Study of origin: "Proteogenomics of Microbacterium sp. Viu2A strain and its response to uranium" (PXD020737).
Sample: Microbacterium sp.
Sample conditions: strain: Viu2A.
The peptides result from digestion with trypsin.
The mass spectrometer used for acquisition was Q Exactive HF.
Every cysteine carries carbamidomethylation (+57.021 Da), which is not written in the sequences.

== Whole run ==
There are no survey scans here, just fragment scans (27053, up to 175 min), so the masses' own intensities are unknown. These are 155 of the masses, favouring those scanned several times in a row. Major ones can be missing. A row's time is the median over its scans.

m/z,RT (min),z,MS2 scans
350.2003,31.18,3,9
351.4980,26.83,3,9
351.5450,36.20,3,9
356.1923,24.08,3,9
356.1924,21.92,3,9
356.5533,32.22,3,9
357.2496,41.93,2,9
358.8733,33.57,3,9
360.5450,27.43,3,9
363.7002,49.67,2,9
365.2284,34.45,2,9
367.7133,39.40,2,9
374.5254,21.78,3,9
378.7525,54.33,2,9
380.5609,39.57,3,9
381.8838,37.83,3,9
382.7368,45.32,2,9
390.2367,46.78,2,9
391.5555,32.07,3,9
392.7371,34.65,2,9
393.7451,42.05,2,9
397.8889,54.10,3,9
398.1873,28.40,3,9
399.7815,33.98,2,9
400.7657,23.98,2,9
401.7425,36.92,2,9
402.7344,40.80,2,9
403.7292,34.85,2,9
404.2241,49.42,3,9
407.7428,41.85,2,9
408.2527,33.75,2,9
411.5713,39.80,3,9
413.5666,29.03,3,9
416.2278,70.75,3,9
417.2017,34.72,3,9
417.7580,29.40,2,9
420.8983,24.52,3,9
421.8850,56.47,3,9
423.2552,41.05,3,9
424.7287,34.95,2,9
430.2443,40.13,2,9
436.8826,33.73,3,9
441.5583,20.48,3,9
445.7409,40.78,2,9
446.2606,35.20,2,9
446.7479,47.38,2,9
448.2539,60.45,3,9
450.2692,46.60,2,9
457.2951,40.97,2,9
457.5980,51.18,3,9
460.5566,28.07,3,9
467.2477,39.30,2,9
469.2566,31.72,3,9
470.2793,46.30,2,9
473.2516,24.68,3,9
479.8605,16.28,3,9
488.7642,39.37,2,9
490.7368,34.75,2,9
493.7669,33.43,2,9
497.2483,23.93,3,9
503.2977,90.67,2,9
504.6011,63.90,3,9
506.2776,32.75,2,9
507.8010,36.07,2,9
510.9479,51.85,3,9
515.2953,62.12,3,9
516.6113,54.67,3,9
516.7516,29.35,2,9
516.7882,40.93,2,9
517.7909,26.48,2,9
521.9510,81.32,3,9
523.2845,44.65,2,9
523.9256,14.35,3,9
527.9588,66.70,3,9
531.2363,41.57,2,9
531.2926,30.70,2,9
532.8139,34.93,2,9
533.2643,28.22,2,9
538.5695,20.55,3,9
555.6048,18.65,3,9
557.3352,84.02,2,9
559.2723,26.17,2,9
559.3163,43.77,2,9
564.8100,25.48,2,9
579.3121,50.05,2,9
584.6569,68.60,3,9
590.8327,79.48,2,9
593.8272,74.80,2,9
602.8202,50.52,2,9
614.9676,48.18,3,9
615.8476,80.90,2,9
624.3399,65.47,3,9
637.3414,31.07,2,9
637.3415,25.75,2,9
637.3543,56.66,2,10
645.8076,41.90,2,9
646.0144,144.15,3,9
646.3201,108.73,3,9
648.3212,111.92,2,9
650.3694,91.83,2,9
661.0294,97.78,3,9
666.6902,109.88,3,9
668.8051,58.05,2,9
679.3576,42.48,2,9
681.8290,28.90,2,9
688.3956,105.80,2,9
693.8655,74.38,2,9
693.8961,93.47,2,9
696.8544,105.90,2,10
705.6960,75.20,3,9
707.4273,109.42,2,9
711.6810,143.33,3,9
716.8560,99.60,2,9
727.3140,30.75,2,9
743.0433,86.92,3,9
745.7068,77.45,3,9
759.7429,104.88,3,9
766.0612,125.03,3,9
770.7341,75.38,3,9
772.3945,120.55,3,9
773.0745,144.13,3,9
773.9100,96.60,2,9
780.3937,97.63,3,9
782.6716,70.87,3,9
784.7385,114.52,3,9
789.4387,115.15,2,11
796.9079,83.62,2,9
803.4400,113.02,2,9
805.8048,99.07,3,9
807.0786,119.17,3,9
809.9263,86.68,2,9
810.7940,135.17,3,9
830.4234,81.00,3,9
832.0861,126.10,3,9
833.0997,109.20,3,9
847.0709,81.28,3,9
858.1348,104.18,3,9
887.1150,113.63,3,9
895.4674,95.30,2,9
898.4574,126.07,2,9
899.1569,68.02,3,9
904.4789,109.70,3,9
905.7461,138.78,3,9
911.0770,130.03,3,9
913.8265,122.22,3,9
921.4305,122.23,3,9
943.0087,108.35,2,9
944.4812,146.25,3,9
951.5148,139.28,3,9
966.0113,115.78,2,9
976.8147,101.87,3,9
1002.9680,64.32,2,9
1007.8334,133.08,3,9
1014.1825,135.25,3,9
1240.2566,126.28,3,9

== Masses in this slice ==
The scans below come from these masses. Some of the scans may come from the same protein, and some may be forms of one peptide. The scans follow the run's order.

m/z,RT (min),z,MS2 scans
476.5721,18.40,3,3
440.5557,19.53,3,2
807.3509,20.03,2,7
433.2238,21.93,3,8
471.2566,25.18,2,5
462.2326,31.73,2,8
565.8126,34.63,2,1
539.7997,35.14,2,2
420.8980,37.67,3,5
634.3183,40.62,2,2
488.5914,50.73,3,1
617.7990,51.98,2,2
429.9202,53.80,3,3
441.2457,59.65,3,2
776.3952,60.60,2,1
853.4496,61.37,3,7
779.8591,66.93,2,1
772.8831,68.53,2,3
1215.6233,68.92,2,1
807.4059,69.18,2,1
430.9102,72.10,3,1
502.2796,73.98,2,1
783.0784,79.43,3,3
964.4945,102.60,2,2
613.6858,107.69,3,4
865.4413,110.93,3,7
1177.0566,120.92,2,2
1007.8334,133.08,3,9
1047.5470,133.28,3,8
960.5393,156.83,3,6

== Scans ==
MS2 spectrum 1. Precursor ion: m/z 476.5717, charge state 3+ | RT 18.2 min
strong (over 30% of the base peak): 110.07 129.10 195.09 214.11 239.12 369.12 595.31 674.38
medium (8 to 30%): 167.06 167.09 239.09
Assigned peaks:
674.38 → y5
595.31 → y10 2+
239.12 → b2 +TH
129.10 → y1-H2O
110.07 → imm. H
Shortlist:
* THLDDATAHYRK (60%)
* none of these (40%)
Protein: Pyruvate dehydrogenase [ubiquinone] (poxB, A0A4Y4B5I4, Microbacterium maritypicum), if the peptide is right

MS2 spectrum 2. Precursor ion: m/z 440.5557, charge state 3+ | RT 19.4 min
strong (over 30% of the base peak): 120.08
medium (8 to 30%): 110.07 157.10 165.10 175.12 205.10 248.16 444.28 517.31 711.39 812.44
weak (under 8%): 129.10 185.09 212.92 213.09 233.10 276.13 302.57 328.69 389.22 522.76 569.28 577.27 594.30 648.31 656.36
Assigned peaks:
175.12 → y1 +R
389.22 → y3 +VD
517.31 → y4 +K
711.39 → y6 +GH
812.44 → y7 +T
522.76 → y9 2+ +TM
276.13 → b2 +FQ
205.10 → internal TM-CO
233.10 → internal TM
110.07 → imm. H
120.08 → imm. F
Shortlist:
* FQTMTGHKVDR (99%)
Protein: Isoleucine--tRNA ligase (ileS, A0ACD4BAE7, Microbacterium maritypicum)

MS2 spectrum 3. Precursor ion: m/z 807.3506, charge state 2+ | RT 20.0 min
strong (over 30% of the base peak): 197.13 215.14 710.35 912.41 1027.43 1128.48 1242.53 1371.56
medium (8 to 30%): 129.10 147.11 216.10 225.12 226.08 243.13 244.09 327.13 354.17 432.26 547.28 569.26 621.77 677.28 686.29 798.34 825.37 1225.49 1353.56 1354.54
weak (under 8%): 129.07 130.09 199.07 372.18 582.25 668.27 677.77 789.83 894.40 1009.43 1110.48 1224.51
Assigned peaks:
147.11 → y1 +K
432.26 → y3 +RE
547.28 → y4 +D
710.35 → y5 +Y
825.37 → y6 +D
912.41 → y7 +S
1027.43 → y8 +D
1128.48 → y9 +T
1242.53 → y10 +N
621.77 → y10 2+
1371.56 → y11 +E
686.29 → y11 2+
243.13 → b2 +EI
372.18 → b3 +E
129.10 → y1-H2O
130.09 → y1-NH3
894.40 → y7-H2O
1009.43 → y8-H2O
1224.51 → y10-H2O
1225.49 → y10-NH3
1353.56 → y11-H2O
1354.54 → y11-NH3
677.28 → y11-H2O 2+
677.77 → y11-NH3 2+
225.12 → b2-H2O
354.17 → b3-H2O
569.26 → b5-H2O
215.14 → a2
798.34 → p-H2O 2+
216.10 → internal NT
226.08 → internal EN-H2O
244.09 → internal EN
Shortlist:
* EIENTDSDYDREK (99%)
Protein: Chaperonin GroEL (groL, A0ACD4B3T3, Microbacterium maritypicum)

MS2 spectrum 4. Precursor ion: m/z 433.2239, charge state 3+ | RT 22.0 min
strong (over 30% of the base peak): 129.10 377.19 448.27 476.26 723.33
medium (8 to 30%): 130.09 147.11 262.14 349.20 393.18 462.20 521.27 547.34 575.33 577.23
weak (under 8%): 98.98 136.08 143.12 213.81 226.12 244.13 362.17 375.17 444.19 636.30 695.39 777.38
Assigned peaks:
147.11 → y1 +K
262.14 → y2 +D
393.18 → y3 +M
521.27 → y4 +K
636.30 → y5 +D
723.33 → y6 +S
362.17 → y6 2+
377.19 → b3 +RGY
476.26 → b4 +V
575.33 → b5 +V
777.38 → b7 +SD
129.10 → y1-H2O
130.09 → y1-NH3
244.13 → y2-H2O
375.17 → y3-H2O
349.20 → a3
448.27 → a4
547.34 → a5
462.20 → internal SDKM
136.08 → imm. Y
Shortlist:
* RGYVVSDKMDK (99%)
Protein: Small ribosomal subunit protein uS17 (rpsQ, A0AAD3ZZC7, Microbacterium maritypicum)

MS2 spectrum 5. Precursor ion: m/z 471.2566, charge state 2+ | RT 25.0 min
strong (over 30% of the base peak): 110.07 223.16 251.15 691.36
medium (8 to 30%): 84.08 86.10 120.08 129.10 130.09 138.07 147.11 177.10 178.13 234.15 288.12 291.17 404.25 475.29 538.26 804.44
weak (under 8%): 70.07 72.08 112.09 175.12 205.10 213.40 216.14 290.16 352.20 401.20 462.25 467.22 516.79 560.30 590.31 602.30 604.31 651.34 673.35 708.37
Assigned peaks:
147.11 → y1 +K
234.15 → y2 +S
291.17 → y3 +G
404.25 → y4 +L
475.29 → y5 +A
590.31 → y6 +D
691.36 → y7 +T
804.44 → y8 +L
251.15 → b2 +HL
352.20 → b3 +T
467.22 → b4 +D
538.26 → b5 +A
651.34 → b6 +L
708.37 → b7 +G
129.10 → y1-H2O
130.09 → y1-NH3
216.14 → y2-H2O
673.35 → y7-H2O
223.16 → a2
462.25 → p-H2O 2+
288.12 → internal TDA
401.20 → internal LTDA
84.08 → imm. K-NH3
86.10 → imm. L/I
110.07 → imm. H
Shortlist:
* HLTDALGSK (99%)
Protein: Phosphopyruvate hydratase (eno, A0ACD4B373, Microbacterium maritypicum)

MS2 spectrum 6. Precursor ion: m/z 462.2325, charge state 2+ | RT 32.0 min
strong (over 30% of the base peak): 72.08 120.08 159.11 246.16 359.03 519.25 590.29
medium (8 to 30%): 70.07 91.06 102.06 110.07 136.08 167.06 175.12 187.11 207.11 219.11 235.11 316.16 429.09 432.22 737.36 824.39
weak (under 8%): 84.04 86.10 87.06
Assigned peaks:
175.12 → y1 +R
432.22 → y4 +EAG
519.25 → y5 +S
590.29 → y6 +A
737.36 → y7 +F
824.39 → y8 +S
187.11 → b2 +VS
316.16 → b3-H2O
159.11 → a2
207.11 → internal SF-CO
219.11 → internal FA
235.11 → internal SF
72.08 → imm. V
84.04 → imm. E-H2O
102.06 → imm. E
120.08 → imm. F
Shortlist:
* VSFASEAGR (99%)
Protein: ABC transporter ATP-binding protein (F6W70_09615, A0AAD4A036, Microbacterium maritypicum)

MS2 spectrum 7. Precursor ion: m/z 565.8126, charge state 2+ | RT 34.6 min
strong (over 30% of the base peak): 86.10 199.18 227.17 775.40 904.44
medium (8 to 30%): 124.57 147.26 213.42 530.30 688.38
Assigned peaks:
530.30 → y5
688.38 → y7 +SA
775.40 → y8 +S
904.44 → y9 +E
227.17 → b2 +II
199.18 → a2
86.10 → imm. L/I
Shortlist:
* IIESSAGNLAR (90%)
Protein: Aldehyde dehydrogenase family protein (PWF71_05145, A0AAJ5VD67, Microbacterium maritypicum)

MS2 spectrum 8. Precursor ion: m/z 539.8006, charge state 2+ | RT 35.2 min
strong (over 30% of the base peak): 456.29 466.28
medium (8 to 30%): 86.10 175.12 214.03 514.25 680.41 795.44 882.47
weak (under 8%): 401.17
Assigned peaks:
175.12 → y1 +R
466.28 → y4 +PPP
680.41 → y6 +TL
795.44 → y7 +D
882.47 → y8 +S
401.17 → internal PSDT
86.10 → imm. L/I
Shortlist:
* VPSDTLPPPR (99%)
Protein: 3'-5' exonuclease (MLI01_19570, A0A4Y4B8M2, Microbacterium maritypicum)

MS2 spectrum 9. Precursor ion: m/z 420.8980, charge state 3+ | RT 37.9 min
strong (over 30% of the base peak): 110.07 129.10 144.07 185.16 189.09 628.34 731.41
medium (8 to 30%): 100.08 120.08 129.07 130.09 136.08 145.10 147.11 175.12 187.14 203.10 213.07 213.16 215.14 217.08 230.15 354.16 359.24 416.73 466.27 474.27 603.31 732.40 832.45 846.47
Assigned peaks:
175.12 → y1 +R
359.24 → y3 +AL
474.27 → y4 +D
603.31 → y5 +E
832.45 → y7 +TK
416.73 → y7 2+
466.27 → y8 2+ +V
217.08 → b2 +DT
189.09 → a2
Shortlist:
* DTIVTKEDALR (99%)
Protein: DNA-directed RNA polymerase subunit beta (rpoB, A0AAD3X169, Microbacterium maritypicum)

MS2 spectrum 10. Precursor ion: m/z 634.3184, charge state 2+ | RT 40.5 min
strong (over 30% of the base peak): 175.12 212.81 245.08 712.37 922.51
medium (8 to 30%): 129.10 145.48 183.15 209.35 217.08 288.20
Assigned peaks:
175.12 → y1 +R
288.20 → y2 +L
712.37 → y6
922.51 → y8 +PL
245.08 → b2 +DE
217.08 → a2
Shortlist:
* DETPLSAHELR (99%)
Protein: Isoleucine--tRNA ligase (ileS, A0ACD4BAE7, Microbacterium maritypicum)

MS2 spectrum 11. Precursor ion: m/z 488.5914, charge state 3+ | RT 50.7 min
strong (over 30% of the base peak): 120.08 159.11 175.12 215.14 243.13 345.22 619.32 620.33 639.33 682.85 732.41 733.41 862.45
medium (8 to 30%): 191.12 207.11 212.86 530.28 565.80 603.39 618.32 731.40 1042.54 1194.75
Assigned peaks:
175.12 → y1 +R
345.22 → y3 +AV
530.28 → y10 2+
565.80 → y11 2+ +A
639.33 → y12 2+ +F
682.85 → y13 2+ +S
159.11 → a2
120.08 → imm. F
Shortlist:
* VSFASEAGRVDAVR (90%)
Protein: ABC transporter ATP-binding protein (F6W70_09615, A0AAD4A036, Microbacterium maritypicum)

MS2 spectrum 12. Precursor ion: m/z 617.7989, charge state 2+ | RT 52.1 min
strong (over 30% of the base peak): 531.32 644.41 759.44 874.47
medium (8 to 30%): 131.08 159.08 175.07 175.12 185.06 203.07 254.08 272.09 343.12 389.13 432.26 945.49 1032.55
Assigned peaks:
175.12 → y1 +R
432.26 → y4 +TGV
531.32 → y5 +V
644.41 → y6 +I
759.44 → y7 +D
874.47 → y8 +D
945.49 → y9 +A
1032.55 → y10 +S
203.07 → b2 +DS
185.06 → b2-H2O
272.09 → b3-H2O
343.12 → b4-H2O
175.07 → a2
131.08 → internal SA-CO
159.08 → internal SA
389.13 → internal SADD
Shortlist:
* DSSADDIVTGVR (99%)
Protein: DNA-binding response regulator (MLI01_31300, A0A4Y4B8N9, Microbacterium maritypicum)

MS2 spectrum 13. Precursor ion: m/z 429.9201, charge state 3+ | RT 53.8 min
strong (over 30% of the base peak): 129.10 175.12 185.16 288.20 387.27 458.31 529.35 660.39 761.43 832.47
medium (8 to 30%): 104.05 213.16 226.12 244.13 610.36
Assigned peaks:
175.12 → y1 +R
288.20 → y2 +I
387.27 → y3 +V
458.31 → y4 +A
529.35 → y5 +A
660.39 → y6 +M
761.43 → y7 +T
832.47 → y8 +A
213.16 → b2 +VI
610.36 → b6-H2O
185.16 → a2
244.13 → internal DK
104.05 → imm. M
Shortlist:
* VIDKATMAAVIR (99%)
Protein: DUF4191 domain-containing protein (PWF71_07630, A0AAJ5VE38, Microbacterium maritypicum)

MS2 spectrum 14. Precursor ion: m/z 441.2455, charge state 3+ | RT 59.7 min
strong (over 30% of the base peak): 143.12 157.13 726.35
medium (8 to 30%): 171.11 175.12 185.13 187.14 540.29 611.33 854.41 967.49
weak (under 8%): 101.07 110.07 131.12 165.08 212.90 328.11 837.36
Assigned peaks:
175.12 → y1 +R
540.29 → y4 +HLD
611.33 → y5 +A
726.35 → y6 +D
854.41 → y7 +Q
967.49 → y8 +L
185.13 → b2 +AI
157.13 → a2
143.12 → internal AV-CO
171.11 → internal AV
101.07 → imm. Q
110.07 → imm. H
Shortlist:
* AIAVLQDAHLDR (99%)
Protein: Pyrroline-5-carboxylate reductase (proC, A0AAJ5VCL2, Microbacterium maritypicum)

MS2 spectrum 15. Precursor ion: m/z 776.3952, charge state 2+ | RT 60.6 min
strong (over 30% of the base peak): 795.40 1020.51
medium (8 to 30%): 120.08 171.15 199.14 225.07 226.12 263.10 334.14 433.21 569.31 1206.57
Assigned peaks:
569.31 → y5
795.40 → y7 +PE
1020.51 → y9 +PQ
1206.57 → y11 +DA
199.14 → b2 +VV
171.15 → a2
226.12 → internal PQ
263.10 → internal FD
334.14 → internal FDA
433.21 → internal VFDA
120.08 → imm. F
Shortlist:
* VVFDAPQPEPEAPR (90%)
Protein: Transcriptional regulator (F6W70_02555, A0AAD3X316, Microbacterium maritypicum)

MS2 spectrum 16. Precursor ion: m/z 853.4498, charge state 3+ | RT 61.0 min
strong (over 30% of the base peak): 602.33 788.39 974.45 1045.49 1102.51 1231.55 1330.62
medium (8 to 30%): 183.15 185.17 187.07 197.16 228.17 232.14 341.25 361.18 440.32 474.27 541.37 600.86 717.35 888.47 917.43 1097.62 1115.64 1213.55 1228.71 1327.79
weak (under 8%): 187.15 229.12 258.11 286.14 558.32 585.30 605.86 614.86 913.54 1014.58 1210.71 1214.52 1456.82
Assigned peaks:
232.14 → y2 +GR
361.18 → y3 +E
474.27 → y4 +I
602.33 → y5 +Q
717.35 → y6 +D
788.39 → y7 +A
917.43 → y8 +E
974.45 → y9 +G
1045.49 → y10 +A
1102.51 → y11 +G
1231.55 → y12 +E
1330.62 → y13 +V
228.17 → b2 +KV
341.25 → b3 +I
440.32 → b4 +V
541.37 → b5 +T
913.54 → b8 +KDE
1014.58 → b9 +T
1115.64 → b10 +T
558.32 → b10 2+
1228.71 → b11 +I
614.86 → b11 2+
1327.79 → b12 +V
1456.82 → b13 +E
585.30 → y5-NH3
1213.55 → y12-H2O
1214.52 → y12-NH3
1097.62 → b10-H2O
1210.71 → b11-H2O
605.86 → b11-H2O 2+
187.07 → internal EG
229.12 → internal VE
258.11 → internal EGA
286.14 → internal VEG
Shortlist:
* KVIVTKDETTIVEGAGEADQIEGR (99%)
Protein: Chaperonin GroEL (groL, A0ACD4B3T3, Microbacterium maritypicum)

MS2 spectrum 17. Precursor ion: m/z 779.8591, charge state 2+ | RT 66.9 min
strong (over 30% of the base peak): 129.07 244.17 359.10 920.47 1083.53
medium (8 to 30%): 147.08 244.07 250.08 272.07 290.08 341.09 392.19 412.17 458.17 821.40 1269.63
Assigned peaks:
244.17 → y2 +PK
821.40 → y7
920.47 → y8 +V
1083.53 → y9 +Y
1269.63 → y11 +SV
290.08 → b2 +EC
272.07 → b2-H2O
359.10 → b3-H2O
458.17 → b4-H2O
Shortlist:
* ECSVYVEYVADPK (90%)
Protein: Pyruvate dehydrogenase [ubiquinone] (poxB, A0A4Y4B5I4, Microbacterium maritypicum)

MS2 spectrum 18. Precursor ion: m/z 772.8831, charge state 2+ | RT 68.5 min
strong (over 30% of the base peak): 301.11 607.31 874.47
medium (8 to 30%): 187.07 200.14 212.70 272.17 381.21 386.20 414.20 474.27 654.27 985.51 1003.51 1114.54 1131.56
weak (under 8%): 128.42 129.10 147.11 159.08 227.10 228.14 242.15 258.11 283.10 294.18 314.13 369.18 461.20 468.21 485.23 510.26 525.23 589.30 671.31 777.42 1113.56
Assigned peaks:
147.11 → y1 +K
294.18 → y2 +F
381.21 → y3 +S
510.26 → y4 +E
607.31 → y5 +P
777.42 → y7 +GI
874.47 → y8 +P
1003.51 → y9 +E
1131.56 → y10 +Q
187.07 → b2 +GE
301.11 → b3 +N
414.20 → b4 +I
129.10 → y1-H2O
589.30 → y5-H2O
985.51 → y9-H2O
1113.56 → y10-H2O
1114.54 → y10-NH3
283.10 → b3-H2O
525.23 → b5-NH3
654.27 → b6-NH3
159.08 → a2
386.20 → a4
200.14 → internal NI-CO
227.10 → internal EP
228.14 → internal NI
242.15 → internal IQ
258.11 → internal QE
314.13 → internal PES
461.20 → internal PESF
485.23 → internal ENIQ
Shortlist:
* GENIQEPGIPESFK (99%)
Protein: DNA-directed RNA polymerase subunit beta (rpoB, A0AAD3X169, Microbacterium maritypicum)

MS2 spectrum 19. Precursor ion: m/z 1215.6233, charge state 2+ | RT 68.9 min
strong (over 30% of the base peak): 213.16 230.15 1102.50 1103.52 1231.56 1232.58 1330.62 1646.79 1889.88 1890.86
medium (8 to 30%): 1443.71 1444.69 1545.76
Against scan 16, the neutral mass is about 128.10 Da lighter. Recurring here: that scan's y11, y12 and y13. Moved by the same mass: scan 16's b3 to 213.16 (b2 here).
Assigned peaks:
1102.50 → y11
1231.56 → y12 +E
1330.62 → y13 +V
1443.71 → y14 +I
1889.88 → y18
213.16 → b2 +VI
230.15 → internal TK
Shortlist:
* VIVTKDETTIVEGAGEADQIEGR (90%)
Protein: Chaperonin GroEL (groL, A0ACD4B3T3, Microbacterium maritypicum)

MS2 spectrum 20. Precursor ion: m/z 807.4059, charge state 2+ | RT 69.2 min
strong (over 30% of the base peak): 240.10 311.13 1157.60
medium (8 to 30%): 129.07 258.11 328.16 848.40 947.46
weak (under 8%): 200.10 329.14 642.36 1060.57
Assigned peaks:
848.40 → y8
947.46 → y9 +V
1157.60 → y11 +PL
258.11 → b2 +EQ
329.14 → b3 +A
240.10 → b2-H2O
311.13 → b3-H2O
200.10 → internal QA
328.16 → internal QAQ
Shortlist:
* EQAQPLVDEVTDAAK (90%)
Protein: DUF3618 domain-containing protein (MLI01_31990, A0A4Y4BD85, Microbacterium maritypicum)

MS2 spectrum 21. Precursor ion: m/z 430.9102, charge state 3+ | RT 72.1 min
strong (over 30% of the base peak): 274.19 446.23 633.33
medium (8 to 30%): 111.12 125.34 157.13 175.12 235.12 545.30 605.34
Assigned peaks:
175.12 → y1 +R
274.19 → y2 +V
446.23 → y4 +GD
545.30 → y5 +V
235.12 → b2 +HP
633.33 → b6
605.34 → a6
Shortlist:
* HPLDLGLVGDVR (99%)
Protein: Pyruvate dehydrogenase [ubiquinone] (poxB, A0A4Y4B5I4, Microbacterium maritypicum)

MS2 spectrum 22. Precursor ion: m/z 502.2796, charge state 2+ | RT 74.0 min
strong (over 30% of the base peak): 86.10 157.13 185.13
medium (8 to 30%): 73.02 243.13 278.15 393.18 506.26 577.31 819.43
Assigned peaks:
278.15 → y2 +MK
393.18 → y3 +D
506.26 → y4 +I
577.31 → y5 +A
819.43 → y7 +EL
185.13 → b2 +AI
157.13 → a2
243.13 → internal IE
86.10 → imm. L/I
Shortlist:
* AIELAIDMK (99%)
Protein: 3-dehydroquinate synthase (aroB, A0AAD3ZZV6, Microbacterium maritypicum)

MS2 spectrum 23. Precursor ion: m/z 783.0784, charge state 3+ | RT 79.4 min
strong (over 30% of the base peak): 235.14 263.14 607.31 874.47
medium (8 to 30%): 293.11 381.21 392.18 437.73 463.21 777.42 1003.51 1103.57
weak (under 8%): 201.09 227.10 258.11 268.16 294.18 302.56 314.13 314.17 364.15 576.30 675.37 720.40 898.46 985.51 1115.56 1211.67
Relative to scan 18, this peptide measures about 802.46 Da heavier. Recurring here: scan 18's y2, y3, y5, y7, y8 and y9. Shifted by that mass: that scan's b3 to 1103.57 (b10 here).
Assigned peaks:
294.18 → y2 +FK
381.21 → y3 +S
607.31 → y5 +PE
720.40 → y6 +I
777.42 → y7 +G
874.47 → y8 +P
437.73 → y8 2+
1003.51 → y9 +E
263.14 → b2 +VY
392.18 → b3 +E
463.21 → b4 +A
576.30 → b5 +I
675.37 → b6 +V
1103.57 → b10
985.51 → y9-H2O
1115.56 → y20-H2O 2+
235.14 → a2
201.09 → internal EA
227.10 → internal EP
258.11 → internal QE
268.16 → internal PGI
293.11 → internal YE
314.13 → internal PES
314.17 → internal EAI
364.15 → internal YEA
Shortlist:
* VYEAIVKGENIQEPGIPESFK (99%)
Protein: DNA-directed RNA polymerase subunit beta (rpoB, A0AAD3X169, Microbacterium maritypicum)

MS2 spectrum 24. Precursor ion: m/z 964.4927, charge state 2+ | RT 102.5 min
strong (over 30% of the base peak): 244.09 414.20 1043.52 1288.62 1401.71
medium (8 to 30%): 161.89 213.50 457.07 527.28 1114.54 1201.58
Assigned peaks:
1043.52 → y9
1114.54 → y10 +A
1201.58 → y11 +S
1288.62 → y12 +S
1401.71 → y13 +I
244.09 → b2 +DQ
414.20 → b4 +LG
527.28 → b5 +I
Shortlist:
* DQLGIISSAPEVEELAEK (90%)
Protein: Glycerol kinase (glpK, A0AAD4A061, Microbacterium maritypicum)

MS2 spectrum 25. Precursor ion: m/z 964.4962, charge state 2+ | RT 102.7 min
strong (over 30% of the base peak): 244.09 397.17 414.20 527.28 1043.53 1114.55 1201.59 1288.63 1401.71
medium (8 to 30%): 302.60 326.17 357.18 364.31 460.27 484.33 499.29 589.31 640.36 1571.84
Same precursor as scan 24 and at about the same time. Shared peaks include scan 24's b2, b4, b5, y9, y10, y11, y12 and y13.
Assigned peaks:
460.27 → y4
589.31 → y5 +E
1043.53 → y9
1114.55 → y10 +A
1201.59 → y11 +S
1288.63 → y12 +S
1401.71 → y13 +I
1571.84 → y15 +GI
244.09 → b2 +DQ
357.18 → b3 +L
414.20 → b4 +G
527.28 → b5 +I
640.36 → b6 +I
397.17 → b4-NH3
499.29 → a5
326.17 → internal PEV
Shortlist:
* DQLGIISSAPEVEELAEK (99%)
Protein: Glycerol kinase (glpK, A0AAD4A061, Microbacterium maritypicum)

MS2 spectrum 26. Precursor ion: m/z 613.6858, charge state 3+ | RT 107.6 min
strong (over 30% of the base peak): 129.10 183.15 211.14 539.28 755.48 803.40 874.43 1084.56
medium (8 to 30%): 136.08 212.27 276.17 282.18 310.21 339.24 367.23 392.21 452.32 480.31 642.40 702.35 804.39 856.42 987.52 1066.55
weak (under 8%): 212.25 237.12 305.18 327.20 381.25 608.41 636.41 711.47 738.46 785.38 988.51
Assigned peaks:
305.18 → y3 +GTK
392.21 → y4 +S
539.28 → y5 +F
702.35 → y6 +Y
803.40 → y7 +T
874.43 → y8 +A
987.52 → y9 +L
1084.56 → y10 +P
276.17 → b2 +FK
642.40 → b6
755.48 → b7 +L
129.10 → y1-H2O
785.38 → y7-H2O
856.42 → y8-H2O
1066.55 → y10-H2O
738.46 → b7-NH3
183.15 → internal PI-CO
211.14 → internal PI
282.18 → internal PLA
310.21 → internal PIV
339.24 → internal KPI
367.23 → internal PIVG
381.25 → internal GLPL
136.08 → imm. Y
Shortlist:
* FKPIVGLPLATYFSGTK (99%)
Protein: Glycerol kinase (glpK, A0AAD4A061, Microbacterium maritypicum)

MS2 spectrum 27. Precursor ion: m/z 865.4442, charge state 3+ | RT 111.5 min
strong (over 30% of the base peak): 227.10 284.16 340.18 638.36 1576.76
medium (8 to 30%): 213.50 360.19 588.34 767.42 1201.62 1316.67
Assigned peaks:
638.36 → y6
767.42 → y7 +E
1201.62 → y11
1316.67 → y12 +D
1576.76 → y14 +PY
284.16 → b3-H2O
227.10 → internal PE
340.18 → internal LPE
Shortlist:
* STLYTLPELPYDYSALEPHISGK (60%)
* none of these (40%)
Protein: Superoxide dismutase (MLI01_15220, A0A4Y4B8U6, Microbacterium maritypicum), if the peptide is right

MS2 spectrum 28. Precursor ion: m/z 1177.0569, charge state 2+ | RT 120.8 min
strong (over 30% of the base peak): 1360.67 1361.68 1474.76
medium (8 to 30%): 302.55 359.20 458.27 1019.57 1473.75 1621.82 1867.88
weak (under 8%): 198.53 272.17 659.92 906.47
Assigned peaks:
272.17 → y2 +PR
359.20 → y3 +S
458.27 → y4 +V
906.47 → y8
1019.57 → y9 +I
1360.67 → y12 +PED
1473.75 → y13 +L
1361.68 → y12 M+1
Shortlist:
* GGSGEVDMFLPEDIGYIDVSPR (90%)
Protein: DNA-directed RNA polymerase subunit beta (rpoB, A0AAD3X169, Microbacterium maritypicum)

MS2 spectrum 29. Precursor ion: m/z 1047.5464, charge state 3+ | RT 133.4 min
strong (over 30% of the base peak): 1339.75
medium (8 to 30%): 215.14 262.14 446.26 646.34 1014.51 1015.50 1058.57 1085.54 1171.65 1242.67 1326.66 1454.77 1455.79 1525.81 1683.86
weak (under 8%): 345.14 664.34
Assigned peaks:
262.14 → y2 +DK
446.26 → y4 +AI
646.34 → y6 +AE
1058.57 → y10
1171.65 → y11 +I
1242.67 → y12 +A
1339.75 → y13 +P
1454.77 → y14 +D
1525.81 → y15 +A
1683.86 → y17 +SA
1014.51 → b9
1085.54 → b10 +A
1326.66 → b13-H2O
664.34 → b13-NH3 2+
215.14 → a2
345.14 → internal SAAD
Shortlist:
* EIDSKEQIAATASISAADPAIGELIAEAIDK (45%)
* EVESKEQIAATASISAADPAIGELIAEAIDK (45%)
The fragments do not clearly separate these candidates.
Protein: Chaperonin GroEL (groL, A0ACD4B3T3, Microbacterium maritypicum), if the peptide is right

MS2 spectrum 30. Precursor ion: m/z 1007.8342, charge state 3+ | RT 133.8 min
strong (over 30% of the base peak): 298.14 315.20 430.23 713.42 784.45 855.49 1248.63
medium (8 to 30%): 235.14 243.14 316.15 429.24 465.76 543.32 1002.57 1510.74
Assigned peaks:
315.20 → y3 +PAK
430.23 → y4 +D
543.32 → y5 +I
713.42 → y7 +GI
784.45 → y8 +A
855.49 → y9 +A
1002.57 → y10 +F
1248.63 → y12 +DM
1510.74 → y14 +YV
316.15 → b3 +VSE
429.24 → b4 +L
298.14 → b3-H2O
243.14 → internal EL
Shortlist:
* VSELPSGQGLNAATGEYVDMFAAGIIDPAK (90%)
Protein: Chaperonin GroEL (groL, A0ACD4B3T3, Microbacterium maritypicum)

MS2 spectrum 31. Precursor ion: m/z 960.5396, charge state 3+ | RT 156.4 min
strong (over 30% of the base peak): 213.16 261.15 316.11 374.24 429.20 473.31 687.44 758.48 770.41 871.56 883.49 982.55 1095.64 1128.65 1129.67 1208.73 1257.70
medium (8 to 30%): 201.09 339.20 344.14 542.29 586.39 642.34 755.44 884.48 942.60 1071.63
Assigned peaks:
261.15 → y2 +NK
374.24 → y3 +L
473.31 → y4 +V
586.39 → y5 +L
687.44 → y6 +T
758.48 → y7 +A
871.56 → y8 +L
942.60 → y9 +A
1071.63 → y10 +E
1128.65 → y11 +G
1257.70 → y12 +E
213.16 → b2 +VI
770.41 → b7
883.49 → b8 +L
982.55 → b9 +V
1095.64 → b10 +I
1208.73 → b11 +I
884.48 → y17-NH3 2+
201.09 → internal AE
316.11 → internal AED
344.14 → internal EDV
429.20 → internal IAED
Shortlist:
* VIQDGKELVIIAEDVEGEALATLVLNK (99%)
Protein: Chaperonin GroEL (groL, A0ACD4B3T3, Microbacterium maritypicum)

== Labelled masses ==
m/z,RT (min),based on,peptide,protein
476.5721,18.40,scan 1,THLDDATAHYRK (uncertain),"poxB, if the peptide is right"
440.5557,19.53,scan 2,FQTMTGHKVDR,ileS
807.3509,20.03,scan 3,EIENTDSDYDREK,groL
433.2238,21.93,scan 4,RGYVVSDKMDK,rpsQ
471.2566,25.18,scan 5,HLTDALGSK,eno
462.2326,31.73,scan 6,VSFASEAGR,ABC transporter ATP-binding protein (A0AAD4A036)
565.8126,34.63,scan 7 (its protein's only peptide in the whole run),IIESSAGNLAR,Aldehyde dehydrogenase family protein (A0AAJ5VD67) (rests on one peptide)
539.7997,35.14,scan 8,VPSDTLPPPR,3'-5' exonuclease (A0A4Y4B8M2)
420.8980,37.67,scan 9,DTIVTKEDALR,rpoB
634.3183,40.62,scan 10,DETPLSAHELR,ileS
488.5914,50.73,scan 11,VSFASEAGRVDAVR,ABC transporter ATP-binding protein (A0AAD4A036)
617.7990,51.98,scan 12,DSSADDIVTGVR,DNA-binding response regulator (A0A4Y4B8N9)
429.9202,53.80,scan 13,VIDKATMAAVIR,DUF4191 domain-containing protein (A0AAJ5VE38)
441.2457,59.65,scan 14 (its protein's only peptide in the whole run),AIAVLQDAHLDR,proC (rests on one peptide)
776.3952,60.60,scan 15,VVFDAPQPEPEAPR,Transcriptional regulator (A0AAD3X316)
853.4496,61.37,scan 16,KVIVTKDETTIVEGAGEADQIEGR,groL
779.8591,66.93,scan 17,ECSVYVEYVADPK,poxB
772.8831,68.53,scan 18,GENIQEPGIPESFK,rpoB
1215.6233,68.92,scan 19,VIVTKDETTIVEGAGEADQIEGR,groL
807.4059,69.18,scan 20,EQAQPLVDEVTDAAK,DUF3618 domain-containing protein (A0A4Y4BD85)
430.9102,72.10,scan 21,HPLDLGLVGDVR,poxB
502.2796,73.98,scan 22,AIELAIDMK,aroB
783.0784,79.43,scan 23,VYEAIVKGENIQEPGIPESFK,rpoB
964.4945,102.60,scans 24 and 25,DQLGIISSAPEVEELAEK,glpK
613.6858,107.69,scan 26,FKPIVGLPLATYFSGTK,glpK
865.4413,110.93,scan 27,STLYTLPELPYDYSALEPHISGK (uncertain),"Superoxide dismutase (A0A4Y4B8U6), if the peptide is right"
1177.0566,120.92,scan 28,GGSGEVDMFLPEDIGYIDVSPR,rpoB
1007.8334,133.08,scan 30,VSELPSGQGLNAATGEYVDMFAAGIIDPAK,groL
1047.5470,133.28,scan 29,EIDSKEQIAATASISAADPAIGELIAEAIDK (only a guess),"groL, if the peptide is right"
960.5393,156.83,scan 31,VIQDGKELVIIAEDVEGEALATLVLNK,groL

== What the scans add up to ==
- Scans 2 and 10: 2 peptides of Isoleucine--tRNA ligase (ileS, A0ACD4BAE7, Microbacterium maritypicum). These scans cover residues 81-91 and 195-205 of its 1129 residues.
- Scans 3, 16, 19, 30 and 31: 5 peptides of Chaperonin GroEL (groL, A0ACD4B3T3, Microbacterium maritypicum). These scans cover residues 238-264, 320-343, 350-362 and 467-496 of its 539 residues. Scan 29 may belong here too.
- Scans 6 and 11: 2 peptides of ABC transporter ATP-binding protein (F6W70_09615, A0AAD4A036, Microbacterium maritypicum). These scans cover residues 12-25 of its 642 residues.
- Scans 9, 18, 23 and 28: 4 peptides of DNA-directed RNA polymerase subunit beta (rpoB, A0AAD3X169, Microbacterium maritypicum). These scans cover residues 253-263, 555-576 and 1092-1112 of its 1167 residues.
- Scans 17 and 21: 2 peptides of Pyruvate dehydrogenase [ubiquinone] (poxB, A0A4Y4B5I4, Microbacterium maritypicum). These scans cover residues 122-134 and 300-311 of its 574 residues. Scan 1 may belong here too.
- Scans 24, 25 and 26: 2 peptides of Glycerol kinase (glpK, A0AAD4A061, Microbacterium maritypicum). These scans cover residues 123-139 and 320-337 of its 504 residues.